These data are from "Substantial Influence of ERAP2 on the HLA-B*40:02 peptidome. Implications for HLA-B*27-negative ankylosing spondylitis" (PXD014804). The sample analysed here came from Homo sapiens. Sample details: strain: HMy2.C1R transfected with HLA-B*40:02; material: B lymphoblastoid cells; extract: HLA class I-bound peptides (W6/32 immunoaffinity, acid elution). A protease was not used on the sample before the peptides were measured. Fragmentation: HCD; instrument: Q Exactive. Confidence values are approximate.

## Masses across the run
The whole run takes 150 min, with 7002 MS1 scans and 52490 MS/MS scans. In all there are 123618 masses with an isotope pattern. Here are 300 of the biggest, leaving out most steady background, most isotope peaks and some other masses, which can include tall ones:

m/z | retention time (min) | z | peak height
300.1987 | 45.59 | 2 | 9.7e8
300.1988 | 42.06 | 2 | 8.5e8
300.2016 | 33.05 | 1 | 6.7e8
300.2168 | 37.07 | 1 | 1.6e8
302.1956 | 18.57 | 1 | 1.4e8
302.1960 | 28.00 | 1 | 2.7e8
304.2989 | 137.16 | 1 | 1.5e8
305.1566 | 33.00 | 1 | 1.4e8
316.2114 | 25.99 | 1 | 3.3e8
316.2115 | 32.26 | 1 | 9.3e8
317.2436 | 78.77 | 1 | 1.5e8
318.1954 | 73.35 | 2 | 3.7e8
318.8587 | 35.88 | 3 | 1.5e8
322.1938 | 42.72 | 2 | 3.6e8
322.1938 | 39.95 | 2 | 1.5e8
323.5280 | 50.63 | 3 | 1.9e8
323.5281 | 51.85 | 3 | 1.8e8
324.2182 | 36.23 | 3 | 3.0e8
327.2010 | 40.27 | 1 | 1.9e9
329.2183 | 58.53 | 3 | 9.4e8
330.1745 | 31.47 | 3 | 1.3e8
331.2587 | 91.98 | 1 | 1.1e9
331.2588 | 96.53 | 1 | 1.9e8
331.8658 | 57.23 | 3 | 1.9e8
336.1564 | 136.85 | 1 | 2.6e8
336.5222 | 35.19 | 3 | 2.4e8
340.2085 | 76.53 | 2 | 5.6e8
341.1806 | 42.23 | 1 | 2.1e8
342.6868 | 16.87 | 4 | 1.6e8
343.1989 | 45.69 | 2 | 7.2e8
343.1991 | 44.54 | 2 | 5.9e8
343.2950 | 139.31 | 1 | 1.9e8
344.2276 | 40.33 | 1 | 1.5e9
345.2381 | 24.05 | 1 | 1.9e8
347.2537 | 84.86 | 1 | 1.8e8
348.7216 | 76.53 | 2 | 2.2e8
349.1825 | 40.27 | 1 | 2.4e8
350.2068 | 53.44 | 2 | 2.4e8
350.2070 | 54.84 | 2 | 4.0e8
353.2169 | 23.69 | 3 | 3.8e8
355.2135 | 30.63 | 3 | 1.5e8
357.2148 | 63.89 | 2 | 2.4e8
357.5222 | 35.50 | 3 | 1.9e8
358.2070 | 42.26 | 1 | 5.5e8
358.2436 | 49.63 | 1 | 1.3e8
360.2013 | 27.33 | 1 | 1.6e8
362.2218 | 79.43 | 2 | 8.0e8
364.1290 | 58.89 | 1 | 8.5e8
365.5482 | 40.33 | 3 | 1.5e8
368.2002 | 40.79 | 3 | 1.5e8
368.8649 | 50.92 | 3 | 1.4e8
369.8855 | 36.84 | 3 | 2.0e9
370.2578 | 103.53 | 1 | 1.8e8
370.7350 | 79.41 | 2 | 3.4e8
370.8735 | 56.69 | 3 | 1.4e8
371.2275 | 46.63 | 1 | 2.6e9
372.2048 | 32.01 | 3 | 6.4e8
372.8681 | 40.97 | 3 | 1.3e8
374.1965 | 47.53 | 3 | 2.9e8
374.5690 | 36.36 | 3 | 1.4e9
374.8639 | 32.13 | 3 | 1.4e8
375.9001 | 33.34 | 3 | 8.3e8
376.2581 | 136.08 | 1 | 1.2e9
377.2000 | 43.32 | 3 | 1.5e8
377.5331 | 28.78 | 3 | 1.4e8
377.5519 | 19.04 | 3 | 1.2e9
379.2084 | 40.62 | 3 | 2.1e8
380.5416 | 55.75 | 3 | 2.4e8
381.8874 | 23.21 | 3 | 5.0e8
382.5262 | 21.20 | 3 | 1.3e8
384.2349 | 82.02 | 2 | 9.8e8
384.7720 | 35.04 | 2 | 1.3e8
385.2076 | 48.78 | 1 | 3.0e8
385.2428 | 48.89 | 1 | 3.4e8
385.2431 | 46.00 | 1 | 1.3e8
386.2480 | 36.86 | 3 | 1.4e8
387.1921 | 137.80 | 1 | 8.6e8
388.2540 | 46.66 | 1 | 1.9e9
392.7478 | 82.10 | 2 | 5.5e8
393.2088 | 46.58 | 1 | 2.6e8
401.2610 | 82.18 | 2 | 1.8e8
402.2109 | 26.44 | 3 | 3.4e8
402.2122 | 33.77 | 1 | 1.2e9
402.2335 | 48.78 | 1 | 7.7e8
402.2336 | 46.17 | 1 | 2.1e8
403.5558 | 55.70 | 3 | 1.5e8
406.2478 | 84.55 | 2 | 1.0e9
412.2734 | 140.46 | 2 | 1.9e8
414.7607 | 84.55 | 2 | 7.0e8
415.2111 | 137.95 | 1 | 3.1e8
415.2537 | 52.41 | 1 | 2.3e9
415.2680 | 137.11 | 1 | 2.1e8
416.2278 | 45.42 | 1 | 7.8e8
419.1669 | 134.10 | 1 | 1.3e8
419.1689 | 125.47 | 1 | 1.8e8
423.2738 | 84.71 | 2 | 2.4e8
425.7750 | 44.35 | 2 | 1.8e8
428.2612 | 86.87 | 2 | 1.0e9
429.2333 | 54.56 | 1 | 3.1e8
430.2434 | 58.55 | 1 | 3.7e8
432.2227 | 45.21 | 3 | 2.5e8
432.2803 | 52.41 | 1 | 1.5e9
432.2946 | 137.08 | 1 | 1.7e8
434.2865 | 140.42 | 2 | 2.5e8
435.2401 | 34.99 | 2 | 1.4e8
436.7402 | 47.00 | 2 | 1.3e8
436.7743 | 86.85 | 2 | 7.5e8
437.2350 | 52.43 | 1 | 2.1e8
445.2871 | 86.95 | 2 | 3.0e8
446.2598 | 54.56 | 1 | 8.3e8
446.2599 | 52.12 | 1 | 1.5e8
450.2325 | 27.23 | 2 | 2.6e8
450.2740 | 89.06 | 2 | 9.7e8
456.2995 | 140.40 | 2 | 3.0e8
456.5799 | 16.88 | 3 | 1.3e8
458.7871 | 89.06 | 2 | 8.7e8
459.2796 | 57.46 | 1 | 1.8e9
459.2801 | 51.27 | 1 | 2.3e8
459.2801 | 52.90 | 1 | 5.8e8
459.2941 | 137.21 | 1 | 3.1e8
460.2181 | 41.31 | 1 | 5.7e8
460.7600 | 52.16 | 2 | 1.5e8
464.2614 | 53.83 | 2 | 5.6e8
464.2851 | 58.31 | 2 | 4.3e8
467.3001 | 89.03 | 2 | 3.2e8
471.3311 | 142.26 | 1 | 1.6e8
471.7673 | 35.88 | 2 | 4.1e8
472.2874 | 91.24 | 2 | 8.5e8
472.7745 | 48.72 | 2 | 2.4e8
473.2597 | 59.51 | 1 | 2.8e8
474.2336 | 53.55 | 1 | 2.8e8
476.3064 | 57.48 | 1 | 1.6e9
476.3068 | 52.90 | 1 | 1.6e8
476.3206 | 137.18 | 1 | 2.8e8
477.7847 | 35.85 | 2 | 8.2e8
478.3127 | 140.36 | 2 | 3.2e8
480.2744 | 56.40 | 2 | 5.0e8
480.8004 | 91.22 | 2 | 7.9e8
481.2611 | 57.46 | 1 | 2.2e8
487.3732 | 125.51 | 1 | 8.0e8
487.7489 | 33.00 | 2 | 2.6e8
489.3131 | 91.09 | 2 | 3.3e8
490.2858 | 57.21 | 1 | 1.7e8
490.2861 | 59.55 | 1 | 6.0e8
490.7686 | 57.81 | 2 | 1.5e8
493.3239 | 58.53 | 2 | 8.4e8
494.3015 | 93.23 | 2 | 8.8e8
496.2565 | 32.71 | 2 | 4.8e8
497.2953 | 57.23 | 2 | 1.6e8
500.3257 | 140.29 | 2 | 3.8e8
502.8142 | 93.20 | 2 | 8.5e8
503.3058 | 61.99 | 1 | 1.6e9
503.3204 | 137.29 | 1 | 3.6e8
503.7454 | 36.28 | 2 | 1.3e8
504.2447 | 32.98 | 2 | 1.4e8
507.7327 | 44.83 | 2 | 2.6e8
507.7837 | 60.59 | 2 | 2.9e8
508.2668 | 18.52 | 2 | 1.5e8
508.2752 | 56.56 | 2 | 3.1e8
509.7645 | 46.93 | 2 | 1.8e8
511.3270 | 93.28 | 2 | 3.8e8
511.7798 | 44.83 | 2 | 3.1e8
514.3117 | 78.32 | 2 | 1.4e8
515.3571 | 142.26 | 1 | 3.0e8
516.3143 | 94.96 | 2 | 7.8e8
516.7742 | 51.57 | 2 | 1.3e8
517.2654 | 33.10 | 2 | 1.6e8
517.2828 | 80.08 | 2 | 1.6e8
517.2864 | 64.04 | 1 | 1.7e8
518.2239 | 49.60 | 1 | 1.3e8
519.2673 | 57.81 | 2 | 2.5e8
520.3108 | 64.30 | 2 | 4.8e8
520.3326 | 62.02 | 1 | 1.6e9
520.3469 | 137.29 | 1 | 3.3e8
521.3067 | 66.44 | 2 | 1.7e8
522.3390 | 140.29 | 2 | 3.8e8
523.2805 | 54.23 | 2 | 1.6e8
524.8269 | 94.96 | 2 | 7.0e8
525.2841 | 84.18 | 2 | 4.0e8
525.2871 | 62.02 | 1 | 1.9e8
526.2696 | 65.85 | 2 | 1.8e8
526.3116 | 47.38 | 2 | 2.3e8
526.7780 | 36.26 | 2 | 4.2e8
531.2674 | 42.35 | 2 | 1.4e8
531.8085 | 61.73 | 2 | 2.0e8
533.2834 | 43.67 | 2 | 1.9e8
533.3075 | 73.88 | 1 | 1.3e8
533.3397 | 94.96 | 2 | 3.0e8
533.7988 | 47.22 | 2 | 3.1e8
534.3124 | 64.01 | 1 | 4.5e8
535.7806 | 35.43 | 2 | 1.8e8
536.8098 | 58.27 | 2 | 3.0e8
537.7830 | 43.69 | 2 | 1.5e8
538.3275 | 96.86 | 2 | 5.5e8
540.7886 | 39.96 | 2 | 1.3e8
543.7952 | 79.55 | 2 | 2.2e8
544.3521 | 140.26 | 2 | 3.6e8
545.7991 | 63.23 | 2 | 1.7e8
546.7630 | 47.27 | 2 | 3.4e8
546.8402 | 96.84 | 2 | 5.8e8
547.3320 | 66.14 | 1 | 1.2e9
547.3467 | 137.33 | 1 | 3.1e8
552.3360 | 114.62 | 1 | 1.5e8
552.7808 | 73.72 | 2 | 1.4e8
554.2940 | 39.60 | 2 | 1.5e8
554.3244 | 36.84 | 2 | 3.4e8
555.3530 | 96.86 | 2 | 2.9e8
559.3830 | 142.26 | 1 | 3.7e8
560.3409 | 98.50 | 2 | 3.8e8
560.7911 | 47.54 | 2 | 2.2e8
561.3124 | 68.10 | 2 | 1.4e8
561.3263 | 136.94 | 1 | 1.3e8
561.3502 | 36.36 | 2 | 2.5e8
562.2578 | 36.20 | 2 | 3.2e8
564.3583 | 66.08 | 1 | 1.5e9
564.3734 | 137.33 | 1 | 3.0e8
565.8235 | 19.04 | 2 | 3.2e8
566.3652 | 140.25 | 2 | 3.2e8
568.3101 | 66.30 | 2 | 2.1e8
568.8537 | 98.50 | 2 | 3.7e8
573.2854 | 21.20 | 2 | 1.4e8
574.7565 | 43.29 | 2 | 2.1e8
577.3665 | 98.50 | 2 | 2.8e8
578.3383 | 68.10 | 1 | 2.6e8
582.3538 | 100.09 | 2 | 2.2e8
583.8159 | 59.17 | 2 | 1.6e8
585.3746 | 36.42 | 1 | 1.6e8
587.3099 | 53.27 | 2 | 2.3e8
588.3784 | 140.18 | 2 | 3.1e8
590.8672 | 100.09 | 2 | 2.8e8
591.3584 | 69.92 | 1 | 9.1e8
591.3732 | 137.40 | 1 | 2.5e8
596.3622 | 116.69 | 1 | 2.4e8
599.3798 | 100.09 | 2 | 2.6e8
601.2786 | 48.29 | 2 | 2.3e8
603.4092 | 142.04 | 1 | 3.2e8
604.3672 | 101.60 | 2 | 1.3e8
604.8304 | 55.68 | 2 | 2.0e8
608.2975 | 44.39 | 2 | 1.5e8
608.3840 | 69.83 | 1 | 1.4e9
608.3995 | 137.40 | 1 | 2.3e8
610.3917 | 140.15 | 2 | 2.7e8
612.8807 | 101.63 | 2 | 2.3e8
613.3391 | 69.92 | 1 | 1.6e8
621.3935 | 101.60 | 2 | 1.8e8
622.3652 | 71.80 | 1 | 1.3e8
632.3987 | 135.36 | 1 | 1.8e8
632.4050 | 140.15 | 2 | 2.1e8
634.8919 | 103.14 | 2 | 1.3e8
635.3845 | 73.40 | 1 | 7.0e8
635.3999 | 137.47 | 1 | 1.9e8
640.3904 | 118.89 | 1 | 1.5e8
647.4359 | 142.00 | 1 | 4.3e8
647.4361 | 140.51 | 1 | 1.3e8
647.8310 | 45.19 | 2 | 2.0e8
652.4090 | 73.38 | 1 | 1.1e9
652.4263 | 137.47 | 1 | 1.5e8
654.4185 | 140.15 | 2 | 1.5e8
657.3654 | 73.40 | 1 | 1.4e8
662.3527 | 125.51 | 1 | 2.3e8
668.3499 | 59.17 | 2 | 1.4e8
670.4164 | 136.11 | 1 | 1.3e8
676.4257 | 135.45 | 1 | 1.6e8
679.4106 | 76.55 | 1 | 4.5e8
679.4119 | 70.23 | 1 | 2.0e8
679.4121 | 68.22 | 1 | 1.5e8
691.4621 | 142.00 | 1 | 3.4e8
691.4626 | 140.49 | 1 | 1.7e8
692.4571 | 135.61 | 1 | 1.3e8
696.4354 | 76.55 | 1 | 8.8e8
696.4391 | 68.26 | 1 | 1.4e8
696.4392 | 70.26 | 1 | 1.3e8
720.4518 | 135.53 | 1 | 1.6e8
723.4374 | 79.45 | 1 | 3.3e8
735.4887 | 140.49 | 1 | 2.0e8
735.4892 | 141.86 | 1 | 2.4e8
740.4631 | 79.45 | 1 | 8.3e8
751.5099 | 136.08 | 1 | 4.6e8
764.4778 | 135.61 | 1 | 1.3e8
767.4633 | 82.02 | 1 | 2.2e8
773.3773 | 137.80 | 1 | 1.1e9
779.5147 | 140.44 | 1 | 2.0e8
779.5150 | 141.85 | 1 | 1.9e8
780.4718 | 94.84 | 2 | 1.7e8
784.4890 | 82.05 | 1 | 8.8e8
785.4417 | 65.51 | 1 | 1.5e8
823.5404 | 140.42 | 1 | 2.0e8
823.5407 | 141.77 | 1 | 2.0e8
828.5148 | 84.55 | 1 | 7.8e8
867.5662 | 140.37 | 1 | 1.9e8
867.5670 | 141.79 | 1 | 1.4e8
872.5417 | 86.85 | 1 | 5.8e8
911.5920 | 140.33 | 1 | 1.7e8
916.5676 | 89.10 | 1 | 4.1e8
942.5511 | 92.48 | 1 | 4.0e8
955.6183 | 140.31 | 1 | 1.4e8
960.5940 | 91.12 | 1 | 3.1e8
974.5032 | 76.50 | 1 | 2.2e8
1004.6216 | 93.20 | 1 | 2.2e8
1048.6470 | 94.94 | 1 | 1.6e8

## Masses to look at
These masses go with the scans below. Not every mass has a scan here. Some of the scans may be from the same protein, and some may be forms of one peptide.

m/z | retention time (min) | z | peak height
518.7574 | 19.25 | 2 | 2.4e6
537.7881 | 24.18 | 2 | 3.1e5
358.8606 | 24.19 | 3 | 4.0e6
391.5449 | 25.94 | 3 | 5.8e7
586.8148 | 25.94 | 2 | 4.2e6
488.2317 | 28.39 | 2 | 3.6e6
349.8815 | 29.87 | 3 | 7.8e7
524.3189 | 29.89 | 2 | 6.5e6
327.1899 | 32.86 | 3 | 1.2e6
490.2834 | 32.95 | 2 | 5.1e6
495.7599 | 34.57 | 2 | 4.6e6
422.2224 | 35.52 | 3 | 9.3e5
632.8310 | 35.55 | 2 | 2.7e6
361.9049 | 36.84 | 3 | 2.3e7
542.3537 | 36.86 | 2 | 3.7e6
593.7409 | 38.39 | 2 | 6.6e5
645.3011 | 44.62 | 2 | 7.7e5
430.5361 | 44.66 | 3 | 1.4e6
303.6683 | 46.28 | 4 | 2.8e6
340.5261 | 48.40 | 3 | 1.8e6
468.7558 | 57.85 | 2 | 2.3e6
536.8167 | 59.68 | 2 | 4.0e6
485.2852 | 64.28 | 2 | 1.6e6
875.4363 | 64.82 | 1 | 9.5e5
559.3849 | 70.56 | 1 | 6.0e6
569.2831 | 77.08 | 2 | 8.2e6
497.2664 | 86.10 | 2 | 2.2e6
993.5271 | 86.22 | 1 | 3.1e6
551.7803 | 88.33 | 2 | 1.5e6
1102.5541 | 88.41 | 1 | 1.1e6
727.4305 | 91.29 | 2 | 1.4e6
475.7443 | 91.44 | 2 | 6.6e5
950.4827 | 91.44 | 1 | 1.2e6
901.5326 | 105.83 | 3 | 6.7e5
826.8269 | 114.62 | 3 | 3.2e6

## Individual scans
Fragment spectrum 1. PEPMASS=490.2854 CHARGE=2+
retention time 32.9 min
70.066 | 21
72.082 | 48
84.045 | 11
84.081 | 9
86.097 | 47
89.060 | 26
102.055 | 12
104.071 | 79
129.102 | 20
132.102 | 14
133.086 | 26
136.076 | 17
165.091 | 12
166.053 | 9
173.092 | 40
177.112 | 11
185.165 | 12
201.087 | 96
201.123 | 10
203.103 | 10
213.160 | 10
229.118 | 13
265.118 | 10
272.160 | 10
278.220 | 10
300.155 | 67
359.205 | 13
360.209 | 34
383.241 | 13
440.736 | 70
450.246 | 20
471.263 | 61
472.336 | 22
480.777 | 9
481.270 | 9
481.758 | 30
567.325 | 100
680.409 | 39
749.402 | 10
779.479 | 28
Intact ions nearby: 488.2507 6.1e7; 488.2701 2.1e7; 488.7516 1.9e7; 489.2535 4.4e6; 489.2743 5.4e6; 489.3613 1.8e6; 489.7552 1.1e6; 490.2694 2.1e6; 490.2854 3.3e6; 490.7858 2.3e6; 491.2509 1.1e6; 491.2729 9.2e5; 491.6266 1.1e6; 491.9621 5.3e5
Suggested sequence: AEVLPSHKV
Confidence: 90%
Fragment matches:
383.241	y(3)
567.325	y(5)
680.409	y(6)
779.479	y(7)
201.087	b(2)
300.155	b(3)
173.092	a(2)
272.160	a(3)
185.165	internal VL-CO
201.123	internal EV-CO
213.160	internal VL
229.118	internal EV
450.246	internal PSHK
70.066	immonium P
72.082	immonium V
84.045	immonium E-H2O
84.081	immonium K-NH3
86.097	immonium L/I
102.055	immonium E

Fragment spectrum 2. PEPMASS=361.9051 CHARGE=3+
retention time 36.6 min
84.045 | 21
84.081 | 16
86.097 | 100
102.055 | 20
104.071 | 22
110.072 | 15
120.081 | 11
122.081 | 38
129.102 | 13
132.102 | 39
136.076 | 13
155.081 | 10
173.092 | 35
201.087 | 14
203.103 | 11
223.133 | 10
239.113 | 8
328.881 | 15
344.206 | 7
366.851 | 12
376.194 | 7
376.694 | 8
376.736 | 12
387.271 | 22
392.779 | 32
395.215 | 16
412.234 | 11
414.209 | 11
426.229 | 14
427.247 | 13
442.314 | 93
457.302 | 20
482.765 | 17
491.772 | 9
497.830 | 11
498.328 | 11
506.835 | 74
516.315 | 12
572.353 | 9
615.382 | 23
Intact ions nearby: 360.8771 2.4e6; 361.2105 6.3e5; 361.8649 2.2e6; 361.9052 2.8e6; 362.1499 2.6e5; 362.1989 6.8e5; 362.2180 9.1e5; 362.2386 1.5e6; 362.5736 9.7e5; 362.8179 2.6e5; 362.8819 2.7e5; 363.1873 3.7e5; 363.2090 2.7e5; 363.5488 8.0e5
Suggested sequence: AEVRKIIRV
Confidence: 99%
Fragment matches:
387.271	y(3)
392.779	y(6)++
442.314	y(7)++
506.835	y(8)++
201.087	b(2)
497.830	y(8)-H2O++
173.092	a(2)
84.045	immonium E-H2O
84.081	immonium K-NH3
86.097	immonium L/I
102.055	immonium E
498.328	y(8)-H2O++ M+1

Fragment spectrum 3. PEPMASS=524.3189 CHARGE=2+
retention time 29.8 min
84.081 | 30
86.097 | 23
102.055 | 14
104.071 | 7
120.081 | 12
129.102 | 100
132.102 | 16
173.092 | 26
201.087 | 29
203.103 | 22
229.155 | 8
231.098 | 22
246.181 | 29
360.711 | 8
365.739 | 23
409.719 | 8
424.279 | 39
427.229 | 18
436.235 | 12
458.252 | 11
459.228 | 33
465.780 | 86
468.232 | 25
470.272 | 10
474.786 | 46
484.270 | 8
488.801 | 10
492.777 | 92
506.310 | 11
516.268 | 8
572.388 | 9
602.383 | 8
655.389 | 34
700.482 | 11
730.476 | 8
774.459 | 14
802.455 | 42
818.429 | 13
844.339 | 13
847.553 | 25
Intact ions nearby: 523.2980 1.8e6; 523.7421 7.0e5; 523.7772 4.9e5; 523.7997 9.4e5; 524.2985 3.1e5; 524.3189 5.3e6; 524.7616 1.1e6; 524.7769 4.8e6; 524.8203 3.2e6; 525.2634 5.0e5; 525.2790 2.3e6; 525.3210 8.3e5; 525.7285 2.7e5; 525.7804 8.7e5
Suggested sequence: AEFKRAVKV
Confidence: 99%
Fragment matches:
246.181	y(2)
572.388	y(5)
700.482	y(6)
847.553	y(7)
424.279	y(7)++
488.801	y(8)++
201.087	b(2)
802.455	b(7)
465.780	b(8)++
229.155	y(2)-NH3
459.228	b(4)-NH3
173.092	a(2)
774.459	a(7)
84.081	immonium K-NH3
102.055	immonium E
120.081	immonium F

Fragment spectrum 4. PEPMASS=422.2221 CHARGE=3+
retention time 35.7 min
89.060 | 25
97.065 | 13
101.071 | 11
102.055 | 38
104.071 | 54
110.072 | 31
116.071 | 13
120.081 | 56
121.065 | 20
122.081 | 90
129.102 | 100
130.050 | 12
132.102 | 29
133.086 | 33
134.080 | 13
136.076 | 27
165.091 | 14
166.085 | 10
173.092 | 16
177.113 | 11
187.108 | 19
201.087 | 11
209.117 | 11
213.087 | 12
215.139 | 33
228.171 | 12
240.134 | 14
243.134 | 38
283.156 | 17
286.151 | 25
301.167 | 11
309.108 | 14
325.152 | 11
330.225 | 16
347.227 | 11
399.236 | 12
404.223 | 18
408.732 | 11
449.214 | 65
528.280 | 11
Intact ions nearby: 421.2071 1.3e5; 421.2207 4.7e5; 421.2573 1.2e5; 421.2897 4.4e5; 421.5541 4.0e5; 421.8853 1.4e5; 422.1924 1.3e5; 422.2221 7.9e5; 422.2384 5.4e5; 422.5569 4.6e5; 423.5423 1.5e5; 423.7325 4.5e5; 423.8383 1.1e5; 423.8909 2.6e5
Suggested sequence: REYPDGTVKTV
Confidence: 90%
Fragment matches:
347.227	y(3)
408.732	y(8)++
286.151	b(2)
449.214	b(3)
215.139	y(4)-NH3++
102.055	immonium E
136.076	immonium Y

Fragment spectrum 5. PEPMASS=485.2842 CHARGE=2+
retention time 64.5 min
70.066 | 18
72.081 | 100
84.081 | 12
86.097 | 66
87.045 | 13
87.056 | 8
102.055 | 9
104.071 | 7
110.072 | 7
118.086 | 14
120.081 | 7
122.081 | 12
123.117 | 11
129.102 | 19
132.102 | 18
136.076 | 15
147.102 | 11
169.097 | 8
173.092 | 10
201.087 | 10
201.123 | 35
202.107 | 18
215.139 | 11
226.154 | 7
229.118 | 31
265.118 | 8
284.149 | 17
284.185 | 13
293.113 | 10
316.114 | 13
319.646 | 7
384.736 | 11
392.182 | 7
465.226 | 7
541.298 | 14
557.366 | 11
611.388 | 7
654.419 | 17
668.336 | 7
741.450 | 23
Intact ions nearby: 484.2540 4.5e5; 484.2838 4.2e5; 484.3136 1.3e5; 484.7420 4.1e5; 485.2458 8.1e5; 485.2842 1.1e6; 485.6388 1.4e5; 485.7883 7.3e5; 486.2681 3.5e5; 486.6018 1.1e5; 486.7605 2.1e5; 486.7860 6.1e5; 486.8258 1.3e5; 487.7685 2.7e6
Suggested sequence: VESPPSLKL
Confidence: 90%
Fragment matches:
132.102	y(1)
557.366	y(5)
654.419	y(6)
741.450	y(7)
229.118	b(2)
201.123	a(2)
70.066	immonium P
72.081	immonium V
84.081	immonium K-NH3
86.097	immonium L/I
102.055	immonium E

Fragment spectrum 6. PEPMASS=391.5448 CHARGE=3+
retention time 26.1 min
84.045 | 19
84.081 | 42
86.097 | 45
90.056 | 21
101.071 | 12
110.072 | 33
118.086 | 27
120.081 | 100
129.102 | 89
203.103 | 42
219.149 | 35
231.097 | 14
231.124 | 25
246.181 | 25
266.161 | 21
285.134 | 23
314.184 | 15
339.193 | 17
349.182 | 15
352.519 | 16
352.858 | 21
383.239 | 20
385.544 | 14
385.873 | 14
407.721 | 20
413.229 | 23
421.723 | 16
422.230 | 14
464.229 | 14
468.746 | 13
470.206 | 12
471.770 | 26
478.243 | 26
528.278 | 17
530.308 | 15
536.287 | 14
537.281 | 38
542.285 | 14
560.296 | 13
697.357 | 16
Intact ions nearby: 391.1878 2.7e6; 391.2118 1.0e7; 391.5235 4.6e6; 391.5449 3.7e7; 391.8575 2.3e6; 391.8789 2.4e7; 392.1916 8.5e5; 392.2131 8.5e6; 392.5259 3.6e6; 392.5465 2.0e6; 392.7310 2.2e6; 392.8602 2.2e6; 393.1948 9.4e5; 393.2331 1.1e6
Suggested sequence: TEKHFFHKV
Confidence: 99%
Fragment matches:
118.086	y(1)
246.181	y(2)
383.239	y(3)
530.308	y(4)
339.193	y(5)++
407.721	y(6)++
471.770	y(7)++
536.287	y(8)++
231.097	b(2)
464.229	b(7)++
528.278	b(8)++
478.243	b(4)-H2O
203.103	a(2)
385.544	precursor-H2O+++
385.873	precursor-NH3+++
266.161	internal KH
285.134	internal HF
413.229	internal KHF
560.296	internal KHFF
84.045	immonium E-H2O
84.081	immonium K-NH3
110.072	immonium H
120.081	immonium F

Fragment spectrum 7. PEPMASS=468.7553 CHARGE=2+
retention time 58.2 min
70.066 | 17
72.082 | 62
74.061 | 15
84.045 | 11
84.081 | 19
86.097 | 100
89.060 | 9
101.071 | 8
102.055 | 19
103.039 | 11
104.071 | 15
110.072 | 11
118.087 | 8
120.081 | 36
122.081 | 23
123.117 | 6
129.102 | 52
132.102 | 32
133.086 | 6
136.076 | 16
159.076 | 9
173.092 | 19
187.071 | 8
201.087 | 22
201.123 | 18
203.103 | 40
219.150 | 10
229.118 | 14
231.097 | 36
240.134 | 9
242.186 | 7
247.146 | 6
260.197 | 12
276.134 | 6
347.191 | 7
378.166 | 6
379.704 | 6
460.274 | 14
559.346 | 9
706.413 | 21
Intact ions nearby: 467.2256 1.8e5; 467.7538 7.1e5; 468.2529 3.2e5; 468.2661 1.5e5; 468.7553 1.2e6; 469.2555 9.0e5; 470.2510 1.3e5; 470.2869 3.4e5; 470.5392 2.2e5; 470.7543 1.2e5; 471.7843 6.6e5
Suggested sequence: TEFVAEKL
Confidence: 99%
Fragment matches:
132.102	y(1)
260.197	y(2)
460.274	y(4)
559.346	y(5)
706.413	y(6)
231.097	b(2)
378.166	b(3)
242.186	y(2)-H2O
74.061	a(1)
203.103	a(2)
173.092	internal AE-CO
201.087	internal AE
219.150	internal FV-CO
247.146	internal FV
72.082	immonium V
84.045	immonium E-H2O
84.081	immonium K-NH3
86.097	immonium L/I
102.055	immonium E
120.081	immonium F

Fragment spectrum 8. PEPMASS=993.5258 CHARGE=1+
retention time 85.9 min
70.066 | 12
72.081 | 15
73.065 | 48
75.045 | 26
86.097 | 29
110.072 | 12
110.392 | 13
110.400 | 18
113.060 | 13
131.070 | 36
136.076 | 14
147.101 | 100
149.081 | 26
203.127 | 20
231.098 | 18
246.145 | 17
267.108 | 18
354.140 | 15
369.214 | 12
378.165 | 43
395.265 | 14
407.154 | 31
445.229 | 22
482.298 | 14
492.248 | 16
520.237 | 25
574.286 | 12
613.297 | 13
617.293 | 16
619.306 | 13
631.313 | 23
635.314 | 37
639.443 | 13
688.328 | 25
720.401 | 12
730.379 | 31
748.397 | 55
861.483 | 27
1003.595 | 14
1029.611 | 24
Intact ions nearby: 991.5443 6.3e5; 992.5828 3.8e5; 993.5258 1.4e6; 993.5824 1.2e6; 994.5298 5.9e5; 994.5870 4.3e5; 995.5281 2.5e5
Suggested sequence: TEFIGTVNI
Confidence: 90%
Fragment matches:
246.145	y(2)
231.098	b(2)
378.165	b(3)
748.397	b(7)
631.313	b(6)-H2O
730.379	b(7)-H2O
72.081	immonium V
86.097	immonium L/I

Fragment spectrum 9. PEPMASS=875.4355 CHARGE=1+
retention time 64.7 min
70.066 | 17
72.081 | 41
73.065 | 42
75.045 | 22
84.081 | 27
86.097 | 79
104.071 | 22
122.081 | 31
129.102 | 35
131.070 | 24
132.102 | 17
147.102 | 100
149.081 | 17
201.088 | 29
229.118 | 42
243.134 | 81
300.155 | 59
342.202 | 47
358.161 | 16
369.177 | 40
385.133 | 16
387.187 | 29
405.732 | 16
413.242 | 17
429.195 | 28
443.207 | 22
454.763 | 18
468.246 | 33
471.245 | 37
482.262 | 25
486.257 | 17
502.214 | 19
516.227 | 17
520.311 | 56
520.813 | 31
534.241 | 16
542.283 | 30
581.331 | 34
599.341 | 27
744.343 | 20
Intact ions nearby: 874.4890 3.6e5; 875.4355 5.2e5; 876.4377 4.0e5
Suggested sequence: IEVEASDL
Confidence: 99%
Fragment matches:
132.102	y(1)
534.241	y(5)
243.134	b(2)
342.202	b(3)
471.245	b(4)
542.283	b(5)
744.343	b(7)
229.118	y(2)-H2O
387.187	y(4)-H2O
516.227	y(5)-H2O
300.155	internal VEA
358.161	internal EVE
429.195	internal EVEA
72.081	immonium V
86.097	immonium L/I

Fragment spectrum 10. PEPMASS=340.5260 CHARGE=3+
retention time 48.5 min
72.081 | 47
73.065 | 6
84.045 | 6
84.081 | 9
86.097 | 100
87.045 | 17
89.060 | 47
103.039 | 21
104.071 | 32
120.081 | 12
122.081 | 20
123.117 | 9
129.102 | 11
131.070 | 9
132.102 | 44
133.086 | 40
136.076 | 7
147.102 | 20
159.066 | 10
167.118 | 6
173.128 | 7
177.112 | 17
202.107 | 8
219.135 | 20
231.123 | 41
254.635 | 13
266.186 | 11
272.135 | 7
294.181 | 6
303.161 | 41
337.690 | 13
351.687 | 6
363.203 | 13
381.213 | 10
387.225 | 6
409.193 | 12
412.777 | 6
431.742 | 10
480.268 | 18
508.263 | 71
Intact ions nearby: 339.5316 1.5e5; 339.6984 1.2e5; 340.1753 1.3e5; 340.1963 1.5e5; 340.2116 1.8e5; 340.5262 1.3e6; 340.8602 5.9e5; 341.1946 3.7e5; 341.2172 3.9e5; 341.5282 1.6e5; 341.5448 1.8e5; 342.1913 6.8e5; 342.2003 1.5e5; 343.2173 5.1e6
Suggested sequence: RDHVPPVSL
Confidence: 99%
Fragment matches:
132.102	y(1)
219.135	y(2)
272.135	b(2)
409.193	b(3)
508.263	b(4)
254.635	b(4)++
303.161	b(5)++
351.687	b(6)++
480.268	a(4)
294.181	internal VPP
381.213	internal PPVS
72.081	immonium V
86.097	immonium L/I

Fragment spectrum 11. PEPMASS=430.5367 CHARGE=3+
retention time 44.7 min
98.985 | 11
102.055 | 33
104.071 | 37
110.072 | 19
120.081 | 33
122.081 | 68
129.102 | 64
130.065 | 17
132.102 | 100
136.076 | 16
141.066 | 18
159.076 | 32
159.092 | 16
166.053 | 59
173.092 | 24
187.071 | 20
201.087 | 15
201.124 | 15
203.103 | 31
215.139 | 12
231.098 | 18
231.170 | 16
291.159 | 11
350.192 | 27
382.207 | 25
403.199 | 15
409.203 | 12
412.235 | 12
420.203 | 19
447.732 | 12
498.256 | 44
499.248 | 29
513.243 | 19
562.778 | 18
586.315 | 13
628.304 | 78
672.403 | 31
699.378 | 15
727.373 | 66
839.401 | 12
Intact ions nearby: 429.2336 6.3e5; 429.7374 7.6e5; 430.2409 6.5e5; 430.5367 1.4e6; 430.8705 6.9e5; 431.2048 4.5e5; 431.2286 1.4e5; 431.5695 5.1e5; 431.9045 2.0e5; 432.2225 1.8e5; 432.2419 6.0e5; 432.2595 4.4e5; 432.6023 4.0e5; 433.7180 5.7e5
Suggested sequence: TETHVRDWVM[+15.9949]
Confidence: 90%
Fragment matches:
166.053	y(1)
231.098	b(2)
839.401	b(7)
420.203	b(7)++
513.243	b(8)++
562.778	b(9)++
201.124	y(2)-CH4SO
203.103	a(2)
409.203	precursor-CH4SO+++
102.055	immonium E
110.072	immonium H
159.092	immonium W

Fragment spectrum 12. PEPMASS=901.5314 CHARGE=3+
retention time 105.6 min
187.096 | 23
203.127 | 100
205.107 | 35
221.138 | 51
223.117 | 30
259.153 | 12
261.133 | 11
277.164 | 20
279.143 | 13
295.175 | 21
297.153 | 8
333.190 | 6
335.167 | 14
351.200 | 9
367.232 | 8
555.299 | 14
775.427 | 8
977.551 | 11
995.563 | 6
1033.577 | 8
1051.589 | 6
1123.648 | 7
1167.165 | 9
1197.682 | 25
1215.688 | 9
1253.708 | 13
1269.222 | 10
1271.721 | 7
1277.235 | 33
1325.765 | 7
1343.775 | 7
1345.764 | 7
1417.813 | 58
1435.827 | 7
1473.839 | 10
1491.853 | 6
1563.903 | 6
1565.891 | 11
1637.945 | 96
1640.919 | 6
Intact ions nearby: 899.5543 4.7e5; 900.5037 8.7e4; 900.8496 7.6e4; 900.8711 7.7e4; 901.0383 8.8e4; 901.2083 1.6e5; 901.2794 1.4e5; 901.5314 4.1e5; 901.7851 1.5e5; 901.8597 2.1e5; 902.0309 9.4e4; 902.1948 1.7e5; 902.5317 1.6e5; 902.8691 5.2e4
Suggested sequence: unidentified

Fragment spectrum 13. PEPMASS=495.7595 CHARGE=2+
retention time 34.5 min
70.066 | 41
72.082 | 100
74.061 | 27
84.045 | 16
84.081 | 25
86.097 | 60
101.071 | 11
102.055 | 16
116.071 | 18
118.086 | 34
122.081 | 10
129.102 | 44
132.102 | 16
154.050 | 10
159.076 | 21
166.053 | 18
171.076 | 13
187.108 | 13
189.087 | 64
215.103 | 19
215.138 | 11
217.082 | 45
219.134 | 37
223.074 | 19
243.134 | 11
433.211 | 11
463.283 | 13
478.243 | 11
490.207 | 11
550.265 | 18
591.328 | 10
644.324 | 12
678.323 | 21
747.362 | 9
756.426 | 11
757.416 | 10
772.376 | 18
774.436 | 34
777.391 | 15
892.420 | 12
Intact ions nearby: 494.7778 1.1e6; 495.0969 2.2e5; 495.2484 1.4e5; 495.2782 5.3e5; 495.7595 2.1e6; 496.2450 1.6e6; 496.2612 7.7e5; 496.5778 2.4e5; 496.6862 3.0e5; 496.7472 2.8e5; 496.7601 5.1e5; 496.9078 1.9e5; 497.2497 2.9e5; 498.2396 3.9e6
Suggested sequence: SEGKLEQTV
Confidence: 99%
Fragment matches:
118.086	y(1)
219.134	y(2)
774.436	y(7)
217.082	b(2)
644.324	b(6)
772.376	b(7)
756.426	y(7)-H2O
757.416	y(7)-NH3
189.087	a(2)
215.138	internal LE-CO
243.134	internal LE
72.082	immonium V
74.061	immonium T
84.045	immonium E-H2O
84.081	immonium K-NH3
86.097	immonium L/I
101.071	immonium Q
102.055	immonium E

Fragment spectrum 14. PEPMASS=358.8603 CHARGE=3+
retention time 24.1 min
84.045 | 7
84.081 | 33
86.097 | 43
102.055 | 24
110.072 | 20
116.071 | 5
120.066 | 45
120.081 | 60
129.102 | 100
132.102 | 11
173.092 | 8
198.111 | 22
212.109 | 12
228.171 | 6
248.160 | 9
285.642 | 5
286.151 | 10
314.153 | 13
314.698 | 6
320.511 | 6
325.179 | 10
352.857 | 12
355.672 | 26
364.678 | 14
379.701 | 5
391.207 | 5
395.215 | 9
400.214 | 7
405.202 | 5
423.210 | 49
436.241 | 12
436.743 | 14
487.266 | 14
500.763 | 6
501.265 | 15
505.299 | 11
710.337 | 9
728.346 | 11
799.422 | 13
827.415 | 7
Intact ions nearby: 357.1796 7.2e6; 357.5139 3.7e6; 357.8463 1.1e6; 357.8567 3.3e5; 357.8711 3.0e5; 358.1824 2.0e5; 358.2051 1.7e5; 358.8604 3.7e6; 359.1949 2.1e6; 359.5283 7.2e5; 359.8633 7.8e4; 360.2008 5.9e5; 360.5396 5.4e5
Suggested sequence: REHFGTVKT
Confidence: 99%
Fragment matches:
120.066	y(1)
248.160	y(2)
505.299	y(5)
395.215	y(7)++
286.151	b(2)
423.210	b(3)
212.109	b(3)++
285.642	b(4)++
314.153	b(5)++
728.346	b(6)
364.678	b(6)++
827.415	b(7)
102.055	y(1)-H2O
116.071	y(2)-NH3++
405.202	b(3)-H2O
710.337	b(6)-H2O
355.672	b(6)-H2O++
799.422	a(7)
352.857	precursor-H2O+++
228.171	internal VK
84.045	immonium E-H2O
84.081	immonium K-NH3
110.072	immonium H
120.081	immonium F

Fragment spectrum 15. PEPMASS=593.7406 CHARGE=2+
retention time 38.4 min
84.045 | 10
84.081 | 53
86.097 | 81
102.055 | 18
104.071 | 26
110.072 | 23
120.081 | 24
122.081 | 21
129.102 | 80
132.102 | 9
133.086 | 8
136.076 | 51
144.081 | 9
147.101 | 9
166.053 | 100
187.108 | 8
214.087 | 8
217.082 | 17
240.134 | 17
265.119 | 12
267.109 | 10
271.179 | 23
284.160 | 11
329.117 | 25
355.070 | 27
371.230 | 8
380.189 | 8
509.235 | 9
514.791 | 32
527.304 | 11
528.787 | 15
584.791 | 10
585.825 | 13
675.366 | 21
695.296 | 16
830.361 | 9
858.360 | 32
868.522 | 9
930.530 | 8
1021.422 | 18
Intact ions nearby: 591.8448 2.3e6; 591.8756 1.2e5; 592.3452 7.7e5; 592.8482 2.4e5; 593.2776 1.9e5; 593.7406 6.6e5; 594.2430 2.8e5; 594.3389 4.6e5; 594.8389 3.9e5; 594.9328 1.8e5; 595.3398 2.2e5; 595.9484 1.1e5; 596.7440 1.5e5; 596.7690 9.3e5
Suggested sequence: LEHEGEYYM[+15.9949]
Confidence: 99%
Fragment matches:
166.053	y(1)
329.117	y(2)
380.189	b(3)
509.235	b(4)
695.296	b(6)
858.360	b(7)
1021.422	b(8)
265.119	y(2)-CH4SO
830.361	a(7)
267.109	internal EH
84.045	immonium E-H2O
86.097	immonium L/I
102.055	immonium E
110.072	immonium H
136.076	immonium Y

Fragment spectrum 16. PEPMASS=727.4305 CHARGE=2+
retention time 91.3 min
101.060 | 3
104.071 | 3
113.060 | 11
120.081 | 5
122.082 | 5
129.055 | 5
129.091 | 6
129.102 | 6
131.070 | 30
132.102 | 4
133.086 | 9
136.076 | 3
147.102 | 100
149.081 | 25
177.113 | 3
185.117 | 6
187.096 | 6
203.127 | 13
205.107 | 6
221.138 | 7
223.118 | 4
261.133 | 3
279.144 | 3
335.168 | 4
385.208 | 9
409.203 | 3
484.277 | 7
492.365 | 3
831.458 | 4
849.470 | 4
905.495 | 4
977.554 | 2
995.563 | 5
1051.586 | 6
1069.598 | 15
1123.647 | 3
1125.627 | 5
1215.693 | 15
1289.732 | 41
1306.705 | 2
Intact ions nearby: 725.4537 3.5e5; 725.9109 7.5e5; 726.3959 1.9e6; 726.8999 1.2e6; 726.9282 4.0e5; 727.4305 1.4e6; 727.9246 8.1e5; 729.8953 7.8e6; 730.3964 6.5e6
Suggested sequence: none found

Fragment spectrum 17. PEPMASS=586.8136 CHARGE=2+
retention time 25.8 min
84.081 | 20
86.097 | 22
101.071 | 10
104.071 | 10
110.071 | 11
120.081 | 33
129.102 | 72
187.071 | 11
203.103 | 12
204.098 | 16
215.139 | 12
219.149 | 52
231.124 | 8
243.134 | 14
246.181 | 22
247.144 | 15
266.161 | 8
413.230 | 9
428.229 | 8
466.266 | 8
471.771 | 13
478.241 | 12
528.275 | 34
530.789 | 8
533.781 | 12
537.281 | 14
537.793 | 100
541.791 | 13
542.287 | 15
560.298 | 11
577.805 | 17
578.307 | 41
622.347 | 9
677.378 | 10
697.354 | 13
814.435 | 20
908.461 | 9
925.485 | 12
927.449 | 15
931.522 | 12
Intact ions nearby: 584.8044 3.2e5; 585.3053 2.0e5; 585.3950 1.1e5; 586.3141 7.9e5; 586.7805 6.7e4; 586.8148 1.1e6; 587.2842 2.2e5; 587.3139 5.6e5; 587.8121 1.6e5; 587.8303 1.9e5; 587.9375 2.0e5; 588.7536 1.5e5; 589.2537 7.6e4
The same neutral mass as scan 6, in a different charge state and at about the same time. Recurring here: that scan's b(8)++, y(2) and y(7)++.
Suggested sequence: TEKHFFHKV
Confidence: 99%
Fragment matches:
246.181	y(2)
677.378	y(5)
814.435	y(6)
471.771	y(7)++
927.449	b(7)
528.275	b(8)++
478.241	b(4)-H2O
203.103	a(2)
577.805	precursor-H2O++
578.307	precursor-NH3++
413.230	internal KHF
560.298	internal KHFF
84.081	immonium K-NH3
110.071	immonium H
120.081	immonium F

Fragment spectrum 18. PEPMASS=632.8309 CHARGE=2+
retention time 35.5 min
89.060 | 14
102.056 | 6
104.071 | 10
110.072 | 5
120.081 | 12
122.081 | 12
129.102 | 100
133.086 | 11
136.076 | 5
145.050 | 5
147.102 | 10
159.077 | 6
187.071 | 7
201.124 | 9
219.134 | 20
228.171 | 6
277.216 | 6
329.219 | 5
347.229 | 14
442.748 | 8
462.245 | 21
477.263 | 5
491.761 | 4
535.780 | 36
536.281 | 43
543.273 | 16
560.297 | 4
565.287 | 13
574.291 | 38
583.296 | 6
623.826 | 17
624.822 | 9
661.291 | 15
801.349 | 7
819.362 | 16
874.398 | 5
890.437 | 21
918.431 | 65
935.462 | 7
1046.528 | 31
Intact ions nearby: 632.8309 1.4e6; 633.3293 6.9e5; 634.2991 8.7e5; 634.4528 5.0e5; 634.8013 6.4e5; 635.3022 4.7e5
Suggested sequence: REYPDGTVKTV
Confidence: 99%
Fragment matches:
219.134	y(2)
347.229	y(3)
661.291	b(5)
819.362	b(7)
918.431	b(8)
1046.528	b(9)
574.291	b(10)++
201.124	y(2)-H2O
329.219	y(3)-H2O
801.349	b(7)-H2O
565.287	b(10)-H2O++
890.437	a(8)
623.826	precursor-H2O++
102.056	immonium E
136.076	immonium Y

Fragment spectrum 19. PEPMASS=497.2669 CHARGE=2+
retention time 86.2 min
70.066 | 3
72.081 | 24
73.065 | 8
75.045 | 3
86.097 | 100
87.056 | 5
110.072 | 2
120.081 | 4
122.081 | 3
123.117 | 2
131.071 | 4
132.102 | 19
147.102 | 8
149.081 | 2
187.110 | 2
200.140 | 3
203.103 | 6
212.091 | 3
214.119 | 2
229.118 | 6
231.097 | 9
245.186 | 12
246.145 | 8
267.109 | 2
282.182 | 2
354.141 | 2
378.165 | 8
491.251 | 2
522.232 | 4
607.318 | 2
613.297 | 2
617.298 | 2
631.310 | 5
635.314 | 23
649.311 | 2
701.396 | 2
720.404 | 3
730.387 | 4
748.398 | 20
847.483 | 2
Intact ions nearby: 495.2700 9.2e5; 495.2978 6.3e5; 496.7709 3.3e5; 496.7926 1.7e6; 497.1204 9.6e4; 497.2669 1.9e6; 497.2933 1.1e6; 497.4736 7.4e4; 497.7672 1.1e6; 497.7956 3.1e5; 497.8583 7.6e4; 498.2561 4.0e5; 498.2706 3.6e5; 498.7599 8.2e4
The same neutral mass as scan 8, in a different charge state and at about the same time. Shared peaks include scan 8's b(2), b(3) and y(2).
Suggested sequence: TEFIGTVNI
Confidence: 99%
Fragment matches:
132.102	y(1)
246.145	y(2)
231.097	b(2)
378.165	b(3)
491.251	b(4)
229.118	y(2)-NH3
631.310	b(6)-H2O
203.103	a(2)
214.119	internal VN
72.081	immonium V
86.097	immonium L/I
87.056	immonium N
120.081	immonium F

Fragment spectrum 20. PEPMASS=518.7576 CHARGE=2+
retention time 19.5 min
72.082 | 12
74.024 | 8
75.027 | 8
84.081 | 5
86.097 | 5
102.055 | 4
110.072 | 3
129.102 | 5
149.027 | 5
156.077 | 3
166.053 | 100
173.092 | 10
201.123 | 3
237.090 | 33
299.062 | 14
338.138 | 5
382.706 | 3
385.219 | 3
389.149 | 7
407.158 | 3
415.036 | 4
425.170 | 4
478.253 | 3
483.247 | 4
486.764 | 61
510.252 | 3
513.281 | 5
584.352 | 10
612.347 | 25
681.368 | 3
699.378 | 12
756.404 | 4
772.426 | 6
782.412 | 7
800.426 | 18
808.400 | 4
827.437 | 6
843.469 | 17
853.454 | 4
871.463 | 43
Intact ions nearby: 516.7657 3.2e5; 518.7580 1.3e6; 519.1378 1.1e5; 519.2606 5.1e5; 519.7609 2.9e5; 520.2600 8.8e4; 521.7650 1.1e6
Suggested sequence: VERQVSTAM[+15.9949]
Confidence: 99%
Fragment matches:
166.053	y(1)
237.090	y(2)
338.138	y(3)
425.170	y(4)
808.400	y(7)
385.219	b(3)
513.281	b(4)
612.347	b(5)
699.378	b(6)
800.426	b(7)
871.463	b(8)
173.092	y(2)-CH4SO
407.158	y(4)-H2O
681.368	b(6)-H2O
782.412	b(7)-H2O
853.454	b(8)-H2O
201.123	a(2)
584.352	a(5)
772.426	a(7)
843.469	a(8)
72.082	immonium V
102.055	immonium E

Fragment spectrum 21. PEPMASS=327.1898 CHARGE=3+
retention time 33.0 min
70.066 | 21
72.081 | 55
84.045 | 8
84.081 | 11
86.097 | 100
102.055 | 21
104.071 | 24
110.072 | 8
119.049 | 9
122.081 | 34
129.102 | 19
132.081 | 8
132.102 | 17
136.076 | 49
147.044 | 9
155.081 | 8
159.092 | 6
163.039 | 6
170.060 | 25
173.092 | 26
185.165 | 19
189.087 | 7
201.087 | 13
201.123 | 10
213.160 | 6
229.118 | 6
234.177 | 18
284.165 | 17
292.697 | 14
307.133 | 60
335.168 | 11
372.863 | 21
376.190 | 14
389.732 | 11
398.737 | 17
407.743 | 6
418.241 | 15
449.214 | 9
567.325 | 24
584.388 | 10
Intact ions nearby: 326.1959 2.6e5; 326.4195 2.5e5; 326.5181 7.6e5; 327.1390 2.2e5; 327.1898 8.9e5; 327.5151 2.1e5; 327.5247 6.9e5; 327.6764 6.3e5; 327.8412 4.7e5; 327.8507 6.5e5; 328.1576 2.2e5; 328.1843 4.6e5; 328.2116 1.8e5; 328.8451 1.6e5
Suggested sequence: AEVLPSHKV
Confidence: 75%
Fragment matches:
567.325	y(5)
284.165	y(5)++
201.087	b(2)
173.092	a(2)
70.066	immonium P
72.081	immonium V
84.045	immonium E-H2O
84.081	immonium K-NH3
86.097	immonium L/I
102.055	immonium E
110.072	immonium H

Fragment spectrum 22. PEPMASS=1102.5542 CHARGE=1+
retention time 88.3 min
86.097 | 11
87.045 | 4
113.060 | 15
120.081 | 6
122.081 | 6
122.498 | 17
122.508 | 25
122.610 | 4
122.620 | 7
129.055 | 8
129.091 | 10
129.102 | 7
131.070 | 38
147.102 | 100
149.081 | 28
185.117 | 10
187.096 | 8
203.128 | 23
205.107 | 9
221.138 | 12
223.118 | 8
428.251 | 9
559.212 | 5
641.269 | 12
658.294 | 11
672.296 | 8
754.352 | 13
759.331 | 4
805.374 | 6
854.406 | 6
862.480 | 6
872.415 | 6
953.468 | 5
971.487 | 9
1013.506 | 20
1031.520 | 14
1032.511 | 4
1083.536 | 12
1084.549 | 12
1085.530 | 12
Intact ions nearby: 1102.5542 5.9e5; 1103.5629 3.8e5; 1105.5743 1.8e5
Suggested sequence: [-17.0265]-QEFNRLLEA
Confidence: 90%
Fragment matches:
862.480	y(7)
658.294	b(5)
1013.506	b(8)
641.269	b(5)-NH3
754.352	b(6)-NH3
1084.549	precursor-H2O
1085.530	precursor-NH3
86.097	immonium L/I
120.081	immonium F

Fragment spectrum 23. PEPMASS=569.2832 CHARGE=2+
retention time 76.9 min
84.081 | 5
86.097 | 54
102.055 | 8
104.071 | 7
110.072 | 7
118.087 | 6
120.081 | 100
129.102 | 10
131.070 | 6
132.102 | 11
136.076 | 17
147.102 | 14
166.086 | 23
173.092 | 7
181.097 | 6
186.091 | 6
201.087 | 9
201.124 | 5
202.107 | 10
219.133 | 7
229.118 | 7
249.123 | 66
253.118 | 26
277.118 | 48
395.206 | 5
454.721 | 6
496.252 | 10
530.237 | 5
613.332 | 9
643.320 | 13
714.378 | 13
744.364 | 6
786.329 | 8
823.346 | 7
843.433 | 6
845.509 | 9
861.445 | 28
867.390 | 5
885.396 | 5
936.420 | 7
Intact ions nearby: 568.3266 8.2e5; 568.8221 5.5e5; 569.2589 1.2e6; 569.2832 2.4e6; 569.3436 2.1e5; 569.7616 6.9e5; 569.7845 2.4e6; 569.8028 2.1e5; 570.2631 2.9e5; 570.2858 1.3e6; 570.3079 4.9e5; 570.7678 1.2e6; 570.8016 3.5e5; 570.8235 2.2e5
Suggested sequence: FEFTGSHLTV
Confidence: 99%
Fragment matches:
118.087	y(1)
219.133	y(2)
613.332	y(6)
714.378	y(7)
861.445	y(8)
277.118	b(2)
201.124	y(2)-H2O
843.433	y(8)-H2O
249.123	a(2)
395.206	internal GSHL
86.097	immonium L/I
102.055	immonium E
110.072	immonium H
120.081	immonium F

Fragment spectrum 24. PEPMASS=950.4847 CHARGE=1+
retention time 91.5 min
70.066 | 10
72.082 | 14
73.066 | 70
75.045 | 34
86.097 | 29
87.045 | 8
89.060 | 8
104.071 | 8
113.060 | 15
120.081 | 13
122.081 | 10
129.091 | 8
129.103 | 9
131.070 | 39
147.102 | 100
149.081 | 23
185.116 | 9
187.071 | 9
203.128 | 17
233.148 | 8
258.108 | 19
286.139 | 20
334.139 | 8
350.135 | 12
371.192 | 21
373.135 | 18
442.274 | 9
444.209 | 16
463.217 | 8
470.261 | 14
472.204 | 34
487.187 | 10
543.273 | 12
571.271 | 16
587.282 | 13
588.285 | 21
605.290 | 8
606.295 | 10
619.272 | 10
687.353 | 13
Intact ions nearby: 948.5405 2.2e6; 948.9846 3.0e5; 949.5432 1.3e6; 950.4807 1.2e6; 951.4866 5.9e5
Suggested sequence: GEDAVVFTI
Confidence: 98%
Fragment matches:
233.148	y(2)
187.071	b(2)
373.135	b(4)
472.204	b(5)
571.271	b(6)
444.209	a(5)
543.273	a(6)
72.082	immonium V
86.097	immonium L/I
120.081	immonium F

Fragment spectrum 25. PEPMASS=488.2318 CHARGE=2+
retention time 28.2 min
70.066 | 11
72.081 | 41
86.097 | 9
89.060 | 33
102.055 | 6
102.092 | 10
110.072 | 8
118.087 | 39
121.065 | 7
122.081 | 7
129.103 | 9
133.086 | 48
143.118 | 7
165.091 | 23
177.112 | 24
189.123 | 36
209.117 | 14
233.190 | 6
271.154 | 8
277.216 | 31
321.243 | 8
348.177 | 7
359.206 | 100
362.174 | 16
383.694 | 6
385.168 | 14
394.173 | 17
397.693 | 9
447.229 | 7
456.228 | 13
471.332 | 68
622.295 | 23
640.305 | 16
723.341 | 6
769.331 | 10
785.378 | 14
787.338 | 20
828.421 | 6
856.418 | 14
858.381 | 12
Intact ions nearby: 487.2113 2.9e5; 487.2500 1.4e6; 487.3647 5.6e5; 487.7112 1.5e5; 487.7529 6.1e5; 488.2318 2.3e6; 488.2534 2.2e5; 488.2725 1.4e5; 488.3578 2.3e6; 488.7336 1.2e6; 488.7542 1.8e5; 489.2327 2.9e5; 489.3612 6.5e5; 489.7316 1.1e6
Suggested sequence: EERGPAM[+15.9949]AV
Confidence: 90%
Fragment matches:
118.087	y(1)
189.123	y(2)
640.305	b(6)
787.338	b(7)
394.173	b(7)++
858.381	b(8)
622.295	b(6)-H2O
723.341	b(7)-CH4SO
769.331	b(7)-H2O
385.168	b(7)-H2O++
102.055	a(1)
70.066	immonium P
72.081	immonium V

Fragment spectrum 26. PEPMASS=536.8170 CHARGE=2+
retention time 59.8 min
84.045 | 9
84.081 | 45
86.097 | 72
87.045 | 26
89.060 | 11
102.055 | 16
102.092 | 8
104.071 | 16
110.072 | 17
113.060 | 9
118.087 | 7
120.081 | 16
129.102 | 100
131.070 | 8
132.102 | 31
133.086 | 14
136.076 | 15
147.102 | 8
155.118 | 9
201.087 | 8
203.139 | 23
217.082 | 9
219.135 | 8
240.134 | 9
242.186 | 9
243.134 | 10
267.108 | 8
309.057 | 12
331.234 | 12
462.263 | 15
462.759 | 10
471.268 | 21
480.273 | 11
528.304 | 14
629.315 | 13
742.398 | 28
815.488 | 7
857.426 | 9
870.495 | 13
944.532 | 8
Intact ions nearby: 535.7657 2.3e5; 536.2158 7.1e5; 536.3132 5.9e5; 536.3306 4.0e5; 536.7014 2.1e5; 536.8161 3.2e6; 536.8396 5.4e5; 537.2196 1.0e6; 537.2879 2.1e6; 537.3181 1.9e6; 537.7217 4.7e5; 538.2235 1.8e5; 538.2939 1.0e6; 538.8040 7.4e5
Suggested sequence: KEEEILKAL
Confidence: 99%
Fragment matches:
132.102	y(1)
203.139	y(2)
331.234	y(3)
815.488	y(7)
944.532	y(8)
629.315	b(5)
742.398	b(6)
870.495	b(7)
471.268	b(8)++
240.134	b(2)-H2O
462.263	b(8)-H2O++
462.759	b(8)-NH3++
528.304	precursor-NH3++
84.045	immonium E-H2O
84.081	immonium K-NH3
86.097	immonium L/I
102.055	immonium E

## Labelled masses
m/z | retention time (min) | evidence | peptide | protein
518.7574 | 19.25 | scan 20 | VERQVSTAM[+15.9949] | MFN2
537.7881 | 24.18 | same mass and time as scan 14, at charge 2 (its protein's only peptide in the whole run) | REHFGTVKT | TSN (rests on one peptide)
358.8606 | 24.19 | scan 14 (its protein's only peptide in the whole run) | REHFGTVKT | TSN (rests on one peptide)
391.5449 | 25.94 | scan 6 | TEKHFFHKV | MFN2 (or a close relative)
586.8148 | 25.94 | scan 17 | TEKHFFHKV | MFN2 (or a close relative)
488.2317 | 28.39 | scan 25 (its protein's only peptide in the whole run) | EERGPAM[+15.9949]AV | TYSND1 (rests on one peptide)
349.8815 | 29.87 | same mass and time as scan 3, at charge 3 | AEFKRAVKV | MICU2
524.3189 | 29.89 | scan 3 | AEFKRAVKV | MICU2
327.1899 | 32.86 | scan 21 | AEVLPSHKV (uncertain) | ATP7B (or a close relative), if the peptide is right
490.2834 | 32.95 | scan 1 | AEVLPSHKV | ATP7B (or a close relative)
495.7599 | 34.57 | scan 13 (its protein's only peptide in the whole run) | SEGKLEQTV | THAP4 (rests on one peptide)
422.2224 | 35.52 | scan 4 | REYPDGTVKTV | CPAP
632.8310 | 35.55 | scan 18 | REYPDGTVKTV | CPAP
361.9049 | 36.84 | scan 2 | AEVRKIIRV | VCL
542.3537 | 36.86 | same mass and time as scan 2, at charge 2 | AEVRKIIRV | VCL
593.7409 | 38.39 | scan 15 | LEHEGEYYM[+15.9949] | MICU2
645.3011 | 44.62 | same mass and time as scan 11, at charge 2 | TETHVRDWVM[+15.9949] | ETS1
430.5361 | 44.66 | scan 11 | TETHVRDWVM[+15.9949] | ETS1
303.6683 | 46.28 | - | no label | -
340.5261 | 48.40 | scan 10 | RDHVPPVSL | LSG1
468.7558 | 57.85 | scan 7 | TEFVAEKL | LSG1
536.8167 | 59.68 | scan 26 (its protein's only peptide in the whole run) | KEEEILKAL | POP1 (rests on one peptide)
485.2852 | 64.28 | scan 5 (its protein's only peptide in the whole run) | VESPPSLKL | ALG11 (rests on one peptide)
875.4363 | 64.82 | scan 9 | IEVEASDL | DCAF8
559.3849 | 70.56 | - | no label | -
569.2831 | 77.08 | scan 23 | FEFTGSHLTV | KDM1A
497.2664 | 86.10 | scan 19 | TEFIGTVNI | LRBA
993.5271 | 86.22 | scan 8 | TEFIGTVNI | LRBA
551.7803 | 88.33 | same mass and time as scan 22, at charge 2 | [-17.0265]-QEFNRLLEA | KDM1A
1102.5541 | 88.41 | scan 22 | [-17.0265]-QEFNRLLEA | KDM1A
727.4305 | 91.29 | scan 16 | no label | -
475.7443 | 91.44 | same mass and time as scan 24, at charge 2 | GEDAVVFTI | DCAF8 (or a close relative)
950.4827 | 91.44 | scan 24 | GEDAVVFTI | DCAF8 (or a close relative)
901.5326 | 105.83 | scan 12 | no label | -
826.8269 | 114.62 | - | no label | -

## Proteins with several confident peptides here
- Scans 3 and 15: 2 peptides of Calcium uptake protein 2, mitochondrial (MICU2, Q8IYU8). These scans cover residues 96-104 and 348-356 of its 434 residues.
- Scans 6, 17 and 20: 2 peptides of Mitofusin-2 (MFN2, O95140). These scans cover residues 236-244 and 426-434 of its 757 residues. 1 of the peptides could also come from a close relative.
- Scans 7 and 10: 2 peptides of Large subunit GTPase 1 homolog (LSG1, Q9H089). These scans cover residues 71-78 and 465-473 of its 658 residues.
- Scans 9 and 24: 2 peptides of DDB1- and CUL4-associated factor 8 (DCAF8, Q5TAQ9). These scans cover residues 39-46 and 303-311 of its 597 residues. 1 of the peptides could also come from a close relative.
- Scans 22 and 23: 2 peptides of Lysine-specific histone demethylase 1A (KDM1A, O60341). These scans cover residues 380-388 and 558-567 of its 852 residues.